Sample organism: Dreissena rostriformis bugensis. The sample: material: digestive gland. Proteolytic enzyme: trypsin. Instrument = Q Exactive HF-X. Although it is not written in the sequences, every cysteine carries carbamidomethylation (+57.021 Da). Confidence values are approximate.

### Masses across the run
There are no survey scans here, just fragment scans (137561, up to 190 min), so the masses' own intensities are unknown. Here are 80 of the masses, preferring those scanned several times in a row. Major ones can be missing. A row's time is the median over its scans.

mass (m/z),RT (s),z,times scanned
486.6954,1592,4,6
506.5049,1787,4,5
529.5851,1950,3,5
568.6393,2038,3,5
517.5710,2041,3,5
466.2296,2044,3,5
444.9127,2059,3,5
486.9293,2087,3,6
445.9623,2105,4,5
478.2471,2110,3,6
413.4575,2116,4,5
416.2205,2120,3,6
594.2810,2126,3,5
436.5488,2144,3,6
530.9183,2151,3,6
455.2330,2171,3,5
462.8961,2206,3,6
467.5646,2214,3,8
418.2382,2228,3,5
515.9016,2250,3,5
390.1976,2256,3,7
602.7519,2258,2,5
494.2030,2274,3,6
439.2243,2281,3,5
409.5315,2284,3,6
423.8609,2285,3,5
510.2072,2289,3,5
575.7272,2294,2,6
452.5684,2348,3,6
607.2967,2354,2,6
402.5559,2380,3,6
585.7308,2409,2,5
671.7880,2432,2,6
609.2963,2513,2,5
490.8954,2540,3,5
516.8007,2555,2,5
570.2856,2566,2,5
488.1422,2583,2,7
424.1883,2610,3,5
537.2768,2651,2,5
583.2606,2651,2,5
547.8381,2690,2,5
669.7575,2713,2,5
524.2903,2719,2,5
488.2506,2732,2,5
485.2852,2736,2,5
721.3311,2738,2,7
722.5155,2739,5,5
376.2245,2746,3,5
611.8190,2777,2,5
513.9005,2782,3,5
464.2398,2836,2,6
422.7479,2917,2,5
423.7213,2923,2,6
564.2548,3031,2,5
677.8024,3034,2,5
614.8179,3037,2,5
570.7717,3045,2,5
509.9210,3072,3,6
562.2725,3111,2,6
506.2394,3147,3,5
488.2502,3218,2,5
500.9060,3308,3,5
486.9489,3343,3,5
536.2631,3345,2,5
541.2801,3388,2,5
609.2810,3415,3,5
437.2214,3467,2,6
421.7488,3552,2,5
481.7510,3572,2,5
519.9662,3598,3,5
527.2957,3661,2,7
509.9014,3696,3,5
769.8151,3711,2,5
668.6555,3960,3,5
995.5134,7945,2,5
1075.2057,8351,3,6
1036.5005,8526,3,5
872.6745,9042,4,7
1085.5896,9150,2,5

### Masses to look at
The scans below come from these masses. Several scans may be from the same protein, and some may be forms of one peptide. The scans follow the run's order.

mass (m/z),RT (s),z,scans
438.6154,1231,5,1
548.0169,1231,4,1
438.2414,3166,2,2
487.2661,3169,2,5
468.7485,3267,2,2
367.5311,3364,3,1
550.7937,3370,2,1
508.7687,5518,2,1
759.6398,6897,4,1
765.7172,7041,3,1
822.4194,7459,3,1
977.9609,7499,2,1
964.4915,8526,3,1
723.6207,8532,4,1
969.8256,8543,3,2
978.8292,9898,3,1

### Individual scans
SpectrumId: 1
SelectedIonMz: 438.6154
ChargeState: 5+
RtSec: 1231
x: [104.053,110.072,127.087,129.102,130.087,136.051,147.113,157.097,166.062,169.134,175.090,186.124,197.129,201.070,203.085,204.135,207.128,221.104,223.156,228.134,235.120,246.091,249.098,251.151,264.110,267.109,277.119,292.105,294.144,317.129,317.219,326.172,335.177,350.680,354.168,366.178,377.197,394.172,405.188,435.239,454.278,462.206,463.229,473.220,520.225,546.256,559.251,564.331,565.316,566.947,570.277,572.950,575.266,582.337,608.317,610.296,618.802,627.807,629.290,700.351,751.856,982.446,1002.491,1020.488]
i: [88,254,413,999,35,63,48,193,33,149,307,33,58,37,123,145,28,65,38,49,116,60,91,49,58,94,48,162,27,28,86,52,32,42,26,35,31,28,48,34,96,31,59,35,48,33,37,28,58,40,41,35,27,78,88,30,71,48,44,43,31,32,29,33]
Possible peptides:
#1 GVAMNPVEHPHGGGNH[+15.9949]QHIGK | 0.60
#2 GVAMNPVEHP[+15.9949]HGGGNHQHIGK | 0.05
#3 anything else | 0.35
Protein: Large ribosomal subunit protein uL2 (DPMN_139097, A0A9D4G8E8, Dreissena polymorpha), if the peptide is right
Identified fragments for the leading candidate: 104.053 Imm-M; 110.072 Imm-H; 129.102 a2; 130.087 y1-17; 147.113 y1; 157.097 b2; 169.134 internal-PV-28; 175.090 internal-AM-28; 186.124 y2-18; 197.129 internal-PV; 203.085 internal-AM; 204.135 y2; 223.156 internal-HI-28; 228.134 b3; 235.120 internal-HP; 246.091 internal-MN; 249.098 internal-EH-18; 251.151 internal-HI; 267.109 internal-EH; 317.129 internal-AMN; 317.219 y3; 326.172 internal-PVE; 366.178 internal-VEH; 454.278 y4; 463.229 internal-PVEH; 473.220 b5; 520.225 internal-PHGGGN; 565.316 y5-17; 570.277 b6; 572.950 y16(3+); 582.337 y5; 627.807 y12(2+); 751.856 y14-18(2+)

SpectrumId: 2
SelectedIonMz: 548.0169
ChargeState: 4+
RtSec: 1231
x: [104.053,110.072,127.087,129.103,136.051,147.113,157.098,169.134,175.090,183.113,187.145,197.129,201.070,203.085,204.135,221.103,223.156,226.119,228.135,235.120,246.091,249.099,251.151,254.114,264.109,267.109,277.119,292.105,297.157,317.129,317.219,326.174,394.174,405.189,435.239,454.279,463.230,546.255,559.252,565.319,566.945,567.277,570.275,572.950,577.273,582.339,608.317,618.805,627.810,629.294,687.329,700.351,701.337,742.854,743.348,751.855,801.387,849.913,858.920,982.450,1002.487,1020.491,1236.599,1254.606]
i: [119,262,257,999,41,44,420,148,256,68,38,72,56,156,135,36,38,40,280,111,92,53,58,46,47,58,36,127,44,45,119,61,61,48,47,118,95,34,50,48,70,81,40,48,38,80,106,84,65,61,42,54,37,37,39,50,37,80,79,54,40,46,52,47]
Possible peptides:
#1 GVAMNPVEHPHGGGNH[+15.9949]QHIGK | 0.65
#2 anything else | 0.35
Protein: Large ribosomal subunit protein uL2 (DPMN_139097, A0A9D4G8E8, Dreissena polymorpha), if the peptide is right
Identified fragments: 104.053 Imm-M; 110.072 Imm-H; 129.103 a2; 147.113 y1; 157.098 b2; 169.134 internal-PV-28; 175.090 internal-AM-28; 197.129 internal-PV; 203.085 internal-AM; 204.135 y2; 223.156 internal-HI-28; 228.135 b3; 235.120 internal-HP; 246.091 internal-MN; 249.099 internal-EH-18; 251.151 internal-HI; 267.109 internal-EH; 317.129 internal-AMN; 317.219 y3; 326.174 internal-PVE; 454.279 y4; 463.230 internal-PVEH; 570.275 b6; 572.950 y16(3+); 582.339 y5; 627.810 y12(2+); 751.855 y14-18(2+); 801.387 y15-18(2+); 849.913 y16-18(2+); 858.920 y16(2+); 1020.491 y10; 1254.606 y12

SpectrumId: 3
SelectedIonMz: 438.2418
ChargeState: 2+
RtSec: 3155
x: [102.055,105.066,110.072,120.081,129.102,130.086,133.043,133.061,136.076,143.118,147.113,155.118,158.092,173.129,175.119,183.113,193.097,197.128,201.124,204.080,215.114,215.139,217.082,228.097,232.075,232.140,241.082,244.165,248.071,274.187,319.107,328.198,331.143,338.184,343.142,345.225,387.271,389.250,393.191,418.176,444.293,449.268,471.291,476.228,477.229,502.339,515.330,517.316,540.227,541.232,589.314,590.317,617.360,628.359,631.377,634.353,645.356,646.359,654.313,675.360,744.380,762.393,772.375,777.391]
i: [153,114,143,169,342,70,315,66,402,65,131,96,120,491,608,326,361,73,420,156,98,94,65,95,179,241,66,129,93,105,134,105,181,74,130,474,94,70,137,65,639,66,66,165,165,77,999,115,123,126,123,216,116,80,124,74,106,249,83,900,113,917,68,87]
Possible peptides:
#1 LSCAVIGR | 0.99
Protein: Superoxide dismutase copper/zinc binding domain-containing protein (DPMN_117744, A0A9D4JL19, Dreissena polymorpha)
Identified fragments: 133.043 Imm-C(cam); 158.092 y1-17; 173.129 a2; 175.119 y1; 183.113 b2-18; 201.124 b2; 204.080 internal-CA-28; 215.114 y2-17; 232.075 internal-CA; 232.140 y2; 248.071 internal-SC; 319.107 internal-SCA; 328.198 y3-17; 331.143 internal-CAV; 338.184 y6(2+); 343.142 b3-18; 345.225 y3; 418.176 internal-SCAV; 444.293 y4; 515.330 y5; 675.360 y6; 744.380 y7-18; 762.393 y7

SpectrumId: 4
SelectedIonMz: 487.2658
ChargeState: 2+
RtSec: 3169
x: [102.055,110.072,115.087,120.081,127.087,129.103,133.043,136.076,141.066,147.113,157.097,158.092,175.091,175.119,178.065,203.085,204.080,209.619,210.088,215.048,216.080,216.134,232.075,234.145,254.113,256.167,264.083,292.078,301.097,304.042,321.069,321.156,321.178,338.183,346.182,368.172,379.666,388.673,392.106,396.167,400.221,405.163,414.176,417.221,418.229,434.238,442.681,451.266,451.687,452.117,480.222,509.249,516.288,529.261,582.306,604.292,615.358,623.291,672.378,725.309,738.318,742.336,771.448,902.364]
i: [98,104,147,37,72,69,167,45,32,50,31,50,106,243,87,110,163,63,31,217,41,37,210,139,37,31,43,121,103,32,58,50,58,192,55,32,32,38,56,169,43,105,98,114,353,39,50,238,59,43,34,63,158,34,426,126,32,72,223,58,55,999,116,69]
Possible peptides:
#1 AMVGVVAGGGR | 0.99
Protein: Large ribosomal subunit protein uL2 (DPMN_139097, A0A9D4G8E8, Dreissena polymorpha)
Identified fragments: 158.092 y1-17; 175.091 a2; 175.119 y1; 203.085 b2; 346.182 y4; 417.221 y5; 516.288 y6; 615.358 y7; 672.378 y8; 771.448 y9
Probably co-isolated: EFHLNDTGEPSSK/3 at m/z 487.56, with 147.113 y1; 234.145 y2; 321.178 y3; 414.176 b3; 418.229 y4; 604.292 y6

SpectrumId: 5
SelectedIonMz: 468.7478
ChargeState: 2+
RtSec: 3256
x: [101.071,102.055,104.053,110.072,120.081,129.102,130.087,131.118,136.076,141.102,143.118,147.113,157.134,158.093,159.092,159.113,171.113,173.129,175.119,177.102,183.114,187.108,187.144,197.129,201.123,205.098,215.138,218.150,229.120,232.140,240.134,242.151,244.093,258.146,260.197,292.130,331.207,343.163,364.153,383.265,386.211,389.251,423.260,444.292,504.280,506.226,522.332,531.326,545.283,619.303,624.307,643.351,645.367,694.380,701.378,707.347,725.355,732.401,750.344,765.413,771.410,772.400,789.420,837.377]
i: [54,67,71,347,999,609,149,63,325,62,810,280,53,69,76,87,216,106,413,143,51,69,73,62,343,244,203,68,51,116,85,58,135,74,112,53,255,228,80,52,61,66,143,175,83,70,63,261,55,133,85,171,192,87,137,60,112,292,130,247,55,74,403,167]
Possible peptides:
#1 FGSNSIVGR | 0.99
Protein: Superoxide dismutase copper/zinc binding domain-containing protein (DPMN_117744, A0A9D4JL19, Dreissena polymorpha)
Identified fragments: 120.081 Imm-F; 158.093 y1-17; 175.119 y1; 177.102 a2; 205.098 b2; 232.140 y2; 292.130 b3; 331.207 y3; 386.211 y8-18(2+); 444.292 y4; 531.326 y5; 645.367 y6; 732.401 y7; 771.410 y8-18; 772.400 y8-17; 789.420 y8

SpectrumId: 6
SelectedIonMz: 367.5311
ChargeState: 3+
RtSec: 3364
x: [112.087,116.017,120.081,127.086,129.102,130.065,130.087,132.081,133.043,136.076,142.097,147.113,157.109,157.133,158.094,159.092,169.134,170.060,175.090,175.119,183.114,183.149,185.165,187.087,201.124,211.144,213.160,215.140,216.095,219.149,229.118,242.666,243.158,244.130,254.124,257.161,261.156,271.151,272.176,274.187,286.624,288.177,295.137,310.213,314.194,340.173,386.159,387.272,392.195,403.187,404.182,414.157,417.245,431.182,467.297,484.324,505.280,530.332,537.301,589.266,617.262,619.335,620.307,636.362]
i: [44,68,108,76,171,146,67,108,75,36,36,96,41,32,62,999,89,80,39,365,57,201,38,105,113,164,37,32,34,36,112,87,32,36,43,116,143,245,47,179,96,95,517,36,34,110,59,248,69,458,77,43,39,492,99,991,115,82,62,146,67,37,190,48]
Possible peptides:
#1 RNCWPIVR | 0.99
Protein: Large ribosomal subunit protein uL2 (DPMN_139097, A0A9D4G8E8, Dreissena polymorpha)
Identified fragments: 112.087 Imm-R-17; 133.043 Imm-C(cam); 157.109 y1-18; 158.094 y1-17; 159.092 Imm-W; 175.119 y1; 183.149 internal-PI-28; 185.165 internal-IV-28; 211.144 internal-PI; 213.160 internal-IV; 216.095 b3(2+); 242.666 y4(2+); 243.158 a2; 254.124 b2-17; 257.161 y2-17; 271.151 b2; 274.187 y2; 310.213 internal-PIV; 387.272 y3; 403.187 a3; 414.157 b3-17; 431.182 b3; 467.297 y4-17; 484.324 y4; 589.266 a4; 617.262 b4

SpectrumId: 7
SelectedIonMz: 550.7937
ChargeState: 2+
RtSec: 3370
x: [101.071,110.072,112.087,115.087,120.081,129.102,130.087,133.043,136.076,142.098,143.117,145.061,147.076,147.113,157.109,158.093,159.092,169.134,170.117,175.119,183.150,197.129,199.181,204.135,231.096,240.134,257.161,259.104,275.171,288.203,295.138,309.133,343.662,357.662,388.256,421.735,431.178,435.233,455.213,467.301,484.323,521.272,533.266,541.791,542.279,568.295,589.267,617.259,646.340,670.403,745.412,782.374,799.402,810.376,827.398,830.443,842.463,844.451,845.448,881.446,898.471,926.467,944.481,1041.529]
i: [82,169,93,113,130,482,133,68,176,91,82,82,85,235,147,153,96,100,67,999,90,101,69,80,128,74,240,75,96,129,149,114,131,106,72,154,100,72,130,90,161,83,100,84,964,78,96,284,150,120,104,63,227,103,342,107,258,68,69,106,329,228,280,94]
Same neutral mass as scan 6, in a different charge state and at about the same time. Shared peaks include scan 6's b3, b4, y1 and y4.
Possible peptides:
#1 RNCWPIVR | 0.99
Protein: Large ribosomal subunit protein uL2 (DPMN_139097, A0A9D4G8E8, Dreissena polymorpha)
Identified fragments: 112.087 Imm-R-17; 133.043 Imm-C(cam); 157.109 y1-18; 158.093 y1-17; 159.092 Imm-W; 175.119 y1; 257.161 y2-17; 309.133 b4(2+); 357.662 b5(2+); 431.178 b3; 467.301 y4-17; 484.323 y4; 541.791 parent-18(2+); 542.279 parent-17(2+); 589.267 a4; 617.259 b4; 670.403 y5; 799.402 a6; 810.376 b6-17; 827.398 b6; 830.443 y6; 898.471 a7; 926.467 b7; 944.481 y7

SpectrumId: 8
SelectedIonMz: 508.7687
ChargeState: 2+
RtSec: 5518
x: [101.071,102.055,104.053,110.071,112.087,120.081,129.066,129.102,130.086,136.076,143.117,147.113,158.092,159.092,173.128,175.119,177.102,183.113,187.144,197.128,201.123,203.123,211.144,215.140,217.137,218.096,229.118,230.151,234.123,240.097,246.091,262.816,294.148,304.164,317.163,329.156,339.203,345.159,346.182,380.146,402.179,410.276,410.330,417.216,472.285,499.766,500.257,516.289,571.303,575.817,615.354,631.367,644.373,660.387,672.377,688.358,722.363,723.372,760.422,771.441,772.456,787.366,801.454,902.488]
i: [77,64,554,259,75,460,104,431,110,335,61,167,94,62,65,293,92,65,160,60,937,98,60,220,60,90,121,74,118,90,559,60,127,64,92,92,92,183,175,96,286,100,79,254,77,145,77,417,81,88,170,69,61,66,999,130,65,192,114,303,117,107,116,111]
Compared with scan 4, this peptide measures about 43.01 Da heavier. The peaks in common include scan 4's y1, y4, y5, y6, y7, y8 and y9. Moved by the same mass: that scan's b2 to 246.091.
Possible peptides:
#1 [+43.0058]-AMVGVVAGGGR | 0.90
Protein: Large ribosomal subunit protein uL2 (DPMN_139097, A0A9D4G8E8, Dreissena polymorpha)
Identified fragments: 101.071 internal-AG-28; 104.053 Imm-M; 112.087 Imm-R-17; 129.066 internal-AG; 158.092 y1-17; 175.119 y1; 218.096 a2; 246.091 b2; 317.163 a3; 329.156 y4-17; 345.159 b3; 346.182 y4; 402.179 b4; 417.216 y5; 499.766 parent-18(2+); 500.257 parent-17(2+); 516.289 y6; 615.354 y7; 672.377 y8; 771.441 y9; 902.488 y10

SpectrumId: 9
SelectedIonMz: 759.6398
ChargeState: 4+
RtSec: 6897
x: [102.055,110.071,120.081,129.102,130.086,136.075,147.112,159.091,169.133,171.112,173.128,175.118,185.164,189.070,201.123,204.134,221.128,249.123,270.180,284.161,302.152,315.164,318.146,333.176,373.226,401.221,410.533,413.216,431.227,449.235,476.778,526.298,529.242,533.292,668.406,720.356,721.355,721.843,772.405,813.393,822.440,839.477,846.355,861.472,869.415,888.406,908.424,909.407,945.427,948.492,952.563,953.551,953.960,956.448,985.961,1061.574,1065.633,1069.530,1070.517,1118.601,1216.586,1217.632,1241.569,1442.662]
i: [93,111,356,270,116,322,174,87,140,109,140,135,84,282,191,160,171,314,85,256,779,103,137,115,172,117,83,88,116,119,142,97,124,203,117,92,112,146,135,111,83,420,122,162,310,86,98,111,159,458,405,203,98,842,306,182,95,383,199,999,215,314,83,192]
Possible peptides:
#1 KANLQIGNILPVGQM[+15.9949]PEGTIVCCLEHK | 0.90
Protein: Large ribosomal subunit protein uL2 (DPMN_139097, A0A9D4G8E8, Dreissena polymorpha)
Identified fragments: 102.055 Imm-E; 110.071 Imm-H; 129.102 y1-18; 130.086 y1-17; 147.112 y1; 413.216 y3; 476.778 b9(2+); 526.298 y4; 529.242 internal-PVGQM[+15.9949]; 668.406 b6; 721.843 y12(2+); 822.440 b8-17; 839.477 b8; 846.355 y6; 945.427 y7; 952.563 b9; 953.960 y17-64(2+); 985.961 y17(2+); 1065.633 b10; 1216.586 y10; 1442.662 y12
Probably co-isolated: MGLVGLSNTLSLEGK/2 at m/z 759.92, with 189.070 b2; 204.134 y2; 302.152 b3; 333.176 y3; 401.221 b4; 533.292 y5; 772.405 b8; 861.472 y8; 948.492 y9; 1118.601 y11

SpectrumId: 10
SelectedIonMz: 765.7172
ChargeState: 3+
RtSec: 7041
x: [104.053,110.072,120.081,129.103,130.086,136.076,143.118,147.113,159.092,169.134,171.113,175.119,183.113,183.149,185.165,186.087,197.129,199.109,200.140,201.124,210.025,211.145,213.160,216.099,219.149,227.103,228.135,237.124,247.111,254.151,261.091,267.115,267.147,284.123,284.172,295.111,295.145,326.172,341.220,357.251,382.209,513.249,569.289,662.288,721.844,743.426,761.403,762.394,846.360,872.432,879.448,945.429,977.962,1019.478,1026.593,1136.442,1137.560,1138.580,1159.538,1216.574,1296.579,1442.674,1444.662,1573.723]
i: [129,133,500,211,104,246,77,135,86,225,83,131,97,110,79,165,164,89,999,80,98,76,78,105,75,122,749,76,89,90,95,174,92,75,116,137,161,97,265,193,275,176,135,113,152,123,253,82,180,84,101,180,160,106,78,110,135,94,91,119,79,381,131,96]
Compared with scan 9, this peptide measures about 740.40 Da lighter. Recurring here: that scan's y1, y6, y7, y10, y12 and y12(2+).
Possible peptides:
#1 NILPVGQMPEGTIVCCLEHK | 0.99
Protein: Large ribosomal subunit protein uL2 (DPMN_139097, A0A9D4G8E8, Dreissena polymorpha)
Identified fragments: 104.053 Imm-M; 110.072 Imm-H; 129.103 y1-18; 130.086 y1-17; 147.113 y1; 200.140 a2; 228.135 b2; 254.151 internal-PVG; 267.147 y2-17; 284.123 internal-PEG; 284.172 y2; 341.220 b3; 382.209 internal-PVGQ; 513.249 internal-PVGQM; 721.844 y12(2+); 846.360 y6; 945.429 y7; 977.962 y17(2+); 1216.574 y10; 1442.674 y12; 1573.723 y13

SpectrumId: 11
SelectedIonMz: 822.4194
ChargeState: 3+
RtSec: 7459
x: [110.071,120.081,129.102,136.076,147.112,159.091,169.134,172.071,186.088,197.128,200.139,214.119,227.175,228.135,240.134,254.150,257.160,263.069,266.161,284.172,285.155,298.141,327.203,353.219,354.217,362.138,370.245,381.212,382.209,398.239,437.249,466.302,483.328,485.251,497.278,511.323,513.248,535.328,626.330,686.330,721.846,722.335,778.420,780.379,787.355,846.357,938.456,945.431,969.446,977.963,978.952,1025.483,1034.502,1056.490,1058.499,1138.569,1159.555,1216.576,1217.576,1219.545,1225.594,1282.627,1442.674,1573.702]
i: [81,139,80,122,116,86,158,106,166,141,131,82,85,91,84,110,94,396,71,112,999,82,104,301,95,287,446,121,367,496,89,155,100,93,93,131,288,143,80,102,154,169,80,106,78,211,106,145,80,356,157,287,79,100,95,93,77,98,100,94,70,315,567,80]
Relative to scan 10, the neutral mass is about 170.11 Da heavier. Shared peaks include that scan's y2, y6, y7, y10, y12, y12(2+), y13 and y17(2+). Moved by the same mass: that scan's b2 to 398.239 (b4 here), b3 to 511.323 (b5 here).
Possible peptides:
#1 IGNILPVGQMPEGTIVCCLEHK | 0.99
Protein: Large ribosomal subunit protein uL2 (DPMN_139097, A0A9D4G8E8, Dreissena polymorpha)
Identified fragments: 110.071 Imm-H; 129.102 y1-18; 147.112 y1; 169.134 internal-PV-28; 172.071 internal-GN; 186.088 internal-GQ; 197.128 internal-PV; 200.139 internal-NI-28; 227.175 internal-IL; 228.135 internal-NI; 254.150 internal-PVG; 257.160 a3; 266.161 y2-18; 284.172 y2; 285.155 b3; 370.245 a4; 381.212 b4-17; 382.209 internal-PVGQ; 398.239 b4; 483.328 a5; 511.323 b5; 513.248 internal-PVGQM; 686.330 y5; 721.846 y12(2+); 787.355 y13(2+); 846.357 y6; 945.431 y7; 969.446 y17-17(2+); 977.963 y17(2+); 1025.483 y18-18(2+); 1034.502 y18(2+); 1058.499 y8; 1159.555 y9; 1216.576 y10; 1217.576 y10 13C; 1442.674 y12; 1573.702 y13

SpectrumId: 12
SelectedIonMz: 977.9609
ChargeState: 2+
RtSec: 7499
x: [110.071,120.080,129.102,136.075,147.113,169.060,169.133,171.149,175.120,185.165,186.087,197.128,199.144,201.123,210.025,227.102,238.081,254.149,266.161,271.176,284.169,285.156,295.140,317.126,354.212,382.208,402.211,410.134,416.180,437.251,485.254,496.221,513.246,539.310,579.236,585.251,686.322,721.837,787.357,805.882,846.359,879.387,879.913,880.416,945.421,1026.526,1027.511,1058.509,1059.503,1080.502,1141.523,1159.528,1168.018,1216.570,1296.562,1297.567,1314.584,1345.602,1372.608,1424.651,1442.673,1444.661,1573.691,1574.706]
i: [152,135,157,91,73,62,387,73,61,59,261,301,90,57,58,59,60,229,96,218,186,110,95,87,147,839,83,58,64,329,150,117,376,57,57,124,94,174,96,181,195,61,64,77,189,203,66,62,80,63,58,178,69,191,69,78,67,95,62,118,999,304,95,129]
Compared with scan 10, this peptide measures about 340.22 Da lighter. Shared peaks include that scan's y1, y2, y6, y7, y10, y12, y12(2+) and y13.
Possible peptides:
#1 PVGQMPEGTIVCCLEHK | 0.99
Protein: Large ribosomal subunit protein uL2 (DPMN_139097, A0A9D4G8E8, Dreissena polymorpha)
Identified fragments: 110.071 Imm-H; 129.102 y1-18; 147.113 y1; 169.133 a2; 186.087 internal-GQ; 197.128 b2; 227.102 internal-PE; 254.149 b3; 266.161 y2-18; 284.169 y2; 285.156 internal-VGQ; 317.126 internal-GQM; 354.212 a4; 382.208 b4; 485.254 a5; 496.221 b5-17; 513.246 b5; 686.322 y5; 721.837 y12(2+); 787.357 y13(2+); 846.359 y6; 879.387 b9-18; 879.913 y15(2+); 880.416 y15(2+) 13C; 945.421 y7; 1058.509 y8; 1059.503 y8 13C; 1141.523 y9-18; 1216.570 y10; 1345.602 y11; 1424.651 y12-18; 1442.673 y12; 1573.691 y13; 1574.706 y13 13C

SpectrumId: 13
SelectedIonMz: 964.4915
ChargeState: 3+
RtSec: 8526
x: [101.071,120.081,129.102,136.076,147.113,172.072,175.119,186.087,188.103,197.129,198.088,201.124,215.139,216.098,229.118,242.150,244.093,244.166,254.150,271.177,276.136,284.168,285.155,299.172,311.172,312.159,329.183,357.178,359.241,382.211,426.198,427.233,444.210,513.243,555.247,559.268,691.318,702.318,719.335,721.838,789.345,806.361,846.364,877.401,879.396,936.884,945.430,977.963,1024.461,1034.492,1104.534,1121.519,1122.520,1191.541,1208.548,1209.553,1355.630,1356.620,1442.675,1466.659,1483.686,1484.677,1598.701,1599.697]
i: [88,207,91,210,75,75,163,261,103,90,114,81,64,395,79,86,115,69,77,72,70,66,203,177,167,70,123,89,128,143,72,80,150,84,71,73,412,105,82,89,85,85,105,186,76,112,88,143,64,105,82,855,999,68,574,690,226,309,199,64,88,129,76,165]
Compared with scan 11, the neutral mass is about 426.22 Da heavier. Recurring here: scan 11's y1, y2, y6, y7, y12, y12(2+), y17(2+) and y18(2+).
Possible peptides:
#1 ANLQIGNILPVGQMPEGTIVCCLEHK | 0.90
Protein: Large ribosomal subunit protein uL2 (DPMN_139097, A0A9D4G8E8, Dreissena polymorpha)
Identified fragments: 101.071 Imm-Q; 129.102 y1-18; 147.113 y1; 186.087 b2; 271.177 a3; 284.168 y2; 299.172 b3; 427.233 b4; 721.838 y12(2+); 846.364 y6; 945.430 y7; 977.963 y17(2+); 1034.492 y18(2+); 1442.675 y12

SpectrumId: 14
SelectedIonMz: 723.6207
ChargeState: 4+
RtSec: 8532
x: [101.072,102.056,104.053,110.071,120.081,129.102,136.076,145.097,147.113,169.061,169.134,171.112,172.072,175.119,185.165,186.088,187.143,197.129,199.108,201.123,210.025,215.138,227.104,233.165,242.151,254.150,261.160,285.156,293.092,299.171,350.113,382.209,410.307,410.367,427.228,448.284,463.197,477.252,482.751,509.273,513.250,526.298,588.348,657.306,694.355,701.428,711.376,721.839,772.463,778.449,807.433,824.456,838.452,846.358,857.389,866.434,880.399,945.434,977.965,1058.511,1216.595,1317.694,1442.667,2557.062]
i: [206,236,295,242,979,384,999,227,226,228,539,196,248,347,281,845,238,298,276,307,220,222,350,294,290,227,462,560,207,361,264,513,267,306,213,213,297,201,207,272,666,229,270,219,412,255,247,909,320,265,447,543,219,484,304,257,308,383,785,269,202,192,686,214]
The same neutral mass as scan 13, in a different charge state and at about the same time. Recurring here: that scan's b3, b4, y1, y6, y7, y12, y12(2+) and y17(2+).
Possible peptides:
#1 ANLQIGNILPVGQMPEGTIVCCLEHK | 0.99
Protein: Large ribosomal subunit protein uL2 (DPMN_139097, A0A9D4G8E8, Dreissena polymorpha)
Identified fragments: 101.072 Imm-Q; 102.056 Imm-E; 104.053 Imm-M; 110.071 Imm-H; 129.102 y1-18; 147.113 y1; 169.061 b2-17; 186.088 b2; 254.150 internal-PVG; 285.156 internal-IGN; 299.171 b3; 382.209 internal-PVGQ; 427.228 b4; 509.273 y4-17; 513.250 internal-PVGQM; 526.298 y4; 694.355 b7-17; 711.376 b7; 721.839 y12(2+); 807.433 b8-17; 824.456 b8; 846.358 y6; 945.434 y7; 977.965 y17(2+); 1058.511 y8; 1216.595 y10; 1442.667 y12

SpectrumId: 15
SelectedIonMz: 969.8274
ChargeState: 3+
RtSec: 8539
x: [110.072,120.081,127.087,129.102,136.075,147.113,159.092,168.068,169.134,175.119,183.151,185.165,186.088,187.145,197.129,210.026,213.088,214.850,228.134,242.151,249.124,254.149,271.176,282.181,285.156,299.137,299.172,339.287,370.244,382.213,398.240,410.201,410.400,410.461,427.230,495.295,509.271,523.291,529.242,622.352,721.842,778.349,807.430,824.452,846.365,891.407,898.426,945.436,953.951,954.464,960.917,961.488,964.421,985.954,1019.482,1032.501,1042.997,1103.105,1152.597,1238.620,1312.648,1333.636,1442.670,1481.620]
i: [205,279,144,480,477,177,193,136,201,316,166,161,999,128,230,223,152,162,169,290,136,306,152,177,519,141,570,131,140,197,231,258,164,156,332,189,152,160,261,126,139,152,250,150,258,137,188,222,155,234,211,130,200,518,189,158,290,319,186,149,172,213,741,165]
Compared with scan 14, this peptide measures about 16.01 Da heavier. Shared peaks include scan 14's b3, b4, b8, y1, y6, y7, y12 and y12(2+). Moved by the same mass, divided by the ion's charge: that scan's y17(2+) to 985.954.
Possible peptides:
#1 ANLQIGNILPVGQM[+15.9949]PEGTIVCCLEHK | 0.90
Protein: Large ribosomal subunit protein uL2 (DPMN_139097, A0A9D4G8E8, Dreissena polymorpha)
Identified fragments: 110.072 Imm-H; 129.102 y1-18; 147.113 y1; 186.088 b2; 254.149 internal-PVG; 271.176 a3; 285.156 internal-IGN; 299.172 b3; 398.240 internal-IGNI; 410.201 b4-17; 427.230 b4; 509.271 y4-17; 523.291 b5-17; 529.242 internal-PVGQM[+15.9949]; 721.842 y12(2+); 807.430 b8-17; 824.452 b8; 846.365 y6; 945.436 y7; 985.954 y17(2+); 1442.670 y12

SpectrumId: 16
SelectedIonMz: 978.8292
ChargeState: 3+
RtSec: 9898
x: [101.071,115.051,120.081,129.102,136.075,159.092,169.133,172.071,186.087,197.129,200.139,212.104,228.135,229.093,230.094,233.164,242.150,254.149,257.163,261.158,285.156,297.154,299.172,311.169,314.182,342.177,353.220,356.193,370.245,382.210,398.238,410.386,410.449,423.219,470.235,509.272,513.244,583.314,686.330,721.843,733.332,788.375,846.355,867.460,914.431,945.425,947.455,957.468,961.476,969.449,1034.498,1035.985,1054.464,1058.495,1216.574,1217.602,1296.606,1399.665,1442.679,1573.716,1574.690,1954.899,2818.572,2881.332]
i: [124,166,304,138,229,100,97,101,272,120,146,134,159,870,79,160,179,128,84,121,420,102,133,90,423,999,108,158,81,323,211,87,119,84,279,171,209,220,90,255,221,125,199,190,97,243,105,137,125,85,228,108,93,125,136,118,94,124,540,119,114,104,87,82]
Against scan 14, the neutral mass is about 43.01 Da heavier. The peaks in common include scan 14's y6, y7, y8, y10, y12 and y12(2+). Shifted by that mass: that scan's b2 to 229.093, b3 to 342.177, b4 to 470.235, b8 to 867.460.
Possible peptides:
#1 [+43.0058]-ANLQIGNILPVGQMPEGTIVCCLEHK | 0.90
Protein: Large ribosomal subunit protein uL2 (DPMN_139097, A0A9D4G8E8, Dreissena polymorpha)
Identified fragments: 101.071 Imm-Q; 115.051 b1; 129.102 y1-18; 169.133 internal-PV-28; 172.071 internal-GN; 186.087 internal-GQ; 197.129 internal-PV; 200.139 internal-NL-28; 228.135 internal-NL; 229.093 b2; 242.150 internal-LQ; 254.149 internal-PVG; 285.156 internal-IGN; 299.172 internal-QIG; 314.182 a3; 342.177 b3; 356.193 internal-NLQ; 382.210 internal-PVGQ; 398.238 internal-IGNI; 470.235 b4; 509.272 y4-17; 513.244 internal-PVGQM; 583.314 b5; 686.330 y5; 721.843 y12(2+); 846.355 y6; 867.460 b8; 945.425 y7; 969.449 y17-17(2+); 1034.498 y18(2+); 1058.495 y8; 1216.574 y10; 1442.679 y12; 1573.716 y13; 1954.899 y17

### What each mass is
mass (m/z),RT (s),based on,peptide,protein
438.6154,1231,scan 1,GVAMNPVEHPHGGGNH[+15.9949]QHIGK (uncertain),"Large ribosomal subunit protein uL2 (A0A9D4G8E8), if the peptide is right"
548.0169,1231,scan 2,GVAMNPVEHPHGGGNH[+15.9949]QHIGK (uncertain),"Large ribosomal subunit protein uL2 (A0A9D4G8E8), if the peptide is right"
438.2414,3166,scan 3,LSCAVIGR,Superoxide dismutase copper/zinc binding domain-containing protein (A0A9D4JL19)
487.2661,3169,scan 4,AMVGVVAGGGR,Large ribosomal subunit protein uL2 (A0A9D4G8E8)
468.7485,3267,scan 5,FGSNSIVGR,Superoxide dismutase copper/zinc binding domain-containing protein (A0A9D4JL19)
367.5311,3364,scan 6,RNCWPIVR,Large ribosomal subunit protein uL2 (A0A9D4G8E8)
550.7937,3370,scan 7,RNCWPIVR,Large ribosomal subunit protein uL2 (A0A9D4G8E8)
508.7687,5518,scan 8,[+43.0058]-AMVGVVAGGGR,Large ribosomal subunit protein uL2 (A0A9D4G8E8)
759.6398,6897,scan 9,KANLQIGNILPVGQM[+15.9949]PEGTIVCCLEHK,Large ribosomal subunit protein uL2 (A0A9D4G8E8)
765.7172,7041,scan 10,NILPVGQMPEGTIVCCLEHK,Large ribosomal subunit protein uL2 (A0A9D4G8E8)
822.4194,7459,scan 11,IGNILPVGQMPEGTIVCCLEHK,Large ribosomal subunit protein uL2 (A0A9D4G8E8)
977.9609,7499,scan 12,PVGQMPEGTIVCCLEHK,Large ribosomal subunit protein uL2 (A0A9D4G8E8)
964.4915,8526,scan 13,ANLQIGNILPVGQMPEGTIVCCLEHK,Large ribosomal subunit protein uL2 (A0A9D4G8E8)
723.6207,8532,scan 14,ANLQIGNILPVGQMPEGTIVCCLEHK,Large ribosomal subunit protein uL2 (A0A9D4G8E8)
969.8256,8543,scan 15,ANLQIGNILPVGQM[+15.9949]PEGTIVCCLEHK,Large ribosomal subunit protein uL2 (A0A9D4G8E8)
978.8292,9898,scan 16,[+43.0058]-ANLQIGNILPVGQMPEGTIVCCLEHK,Large ribosomal subunit protein uL2 (A0A9D4G8E8)

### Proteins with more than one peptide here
- Scans 3 and 5: 2 peptides of Superoxide dismutase copper/zinc binding domain-containing protein (DPMN_117744, A0A9D4JL19, Dreissena polymorpha). These scans cover residues 214-222 and 234-241 of its 268 residues.
- Scans 4, 6, 7, 8, 9, 10, 11, 12, 13, 14, 15 and 16: 7 peptides of Large ribosomal subunit protein uL2 (DPMN_139097, A0A9D4G8E8, Dreissena polymorpha). These scans cover residues 93-119, 164-174 and 193-200 of its 259 residues. Scans 1 and 2 may belong here too.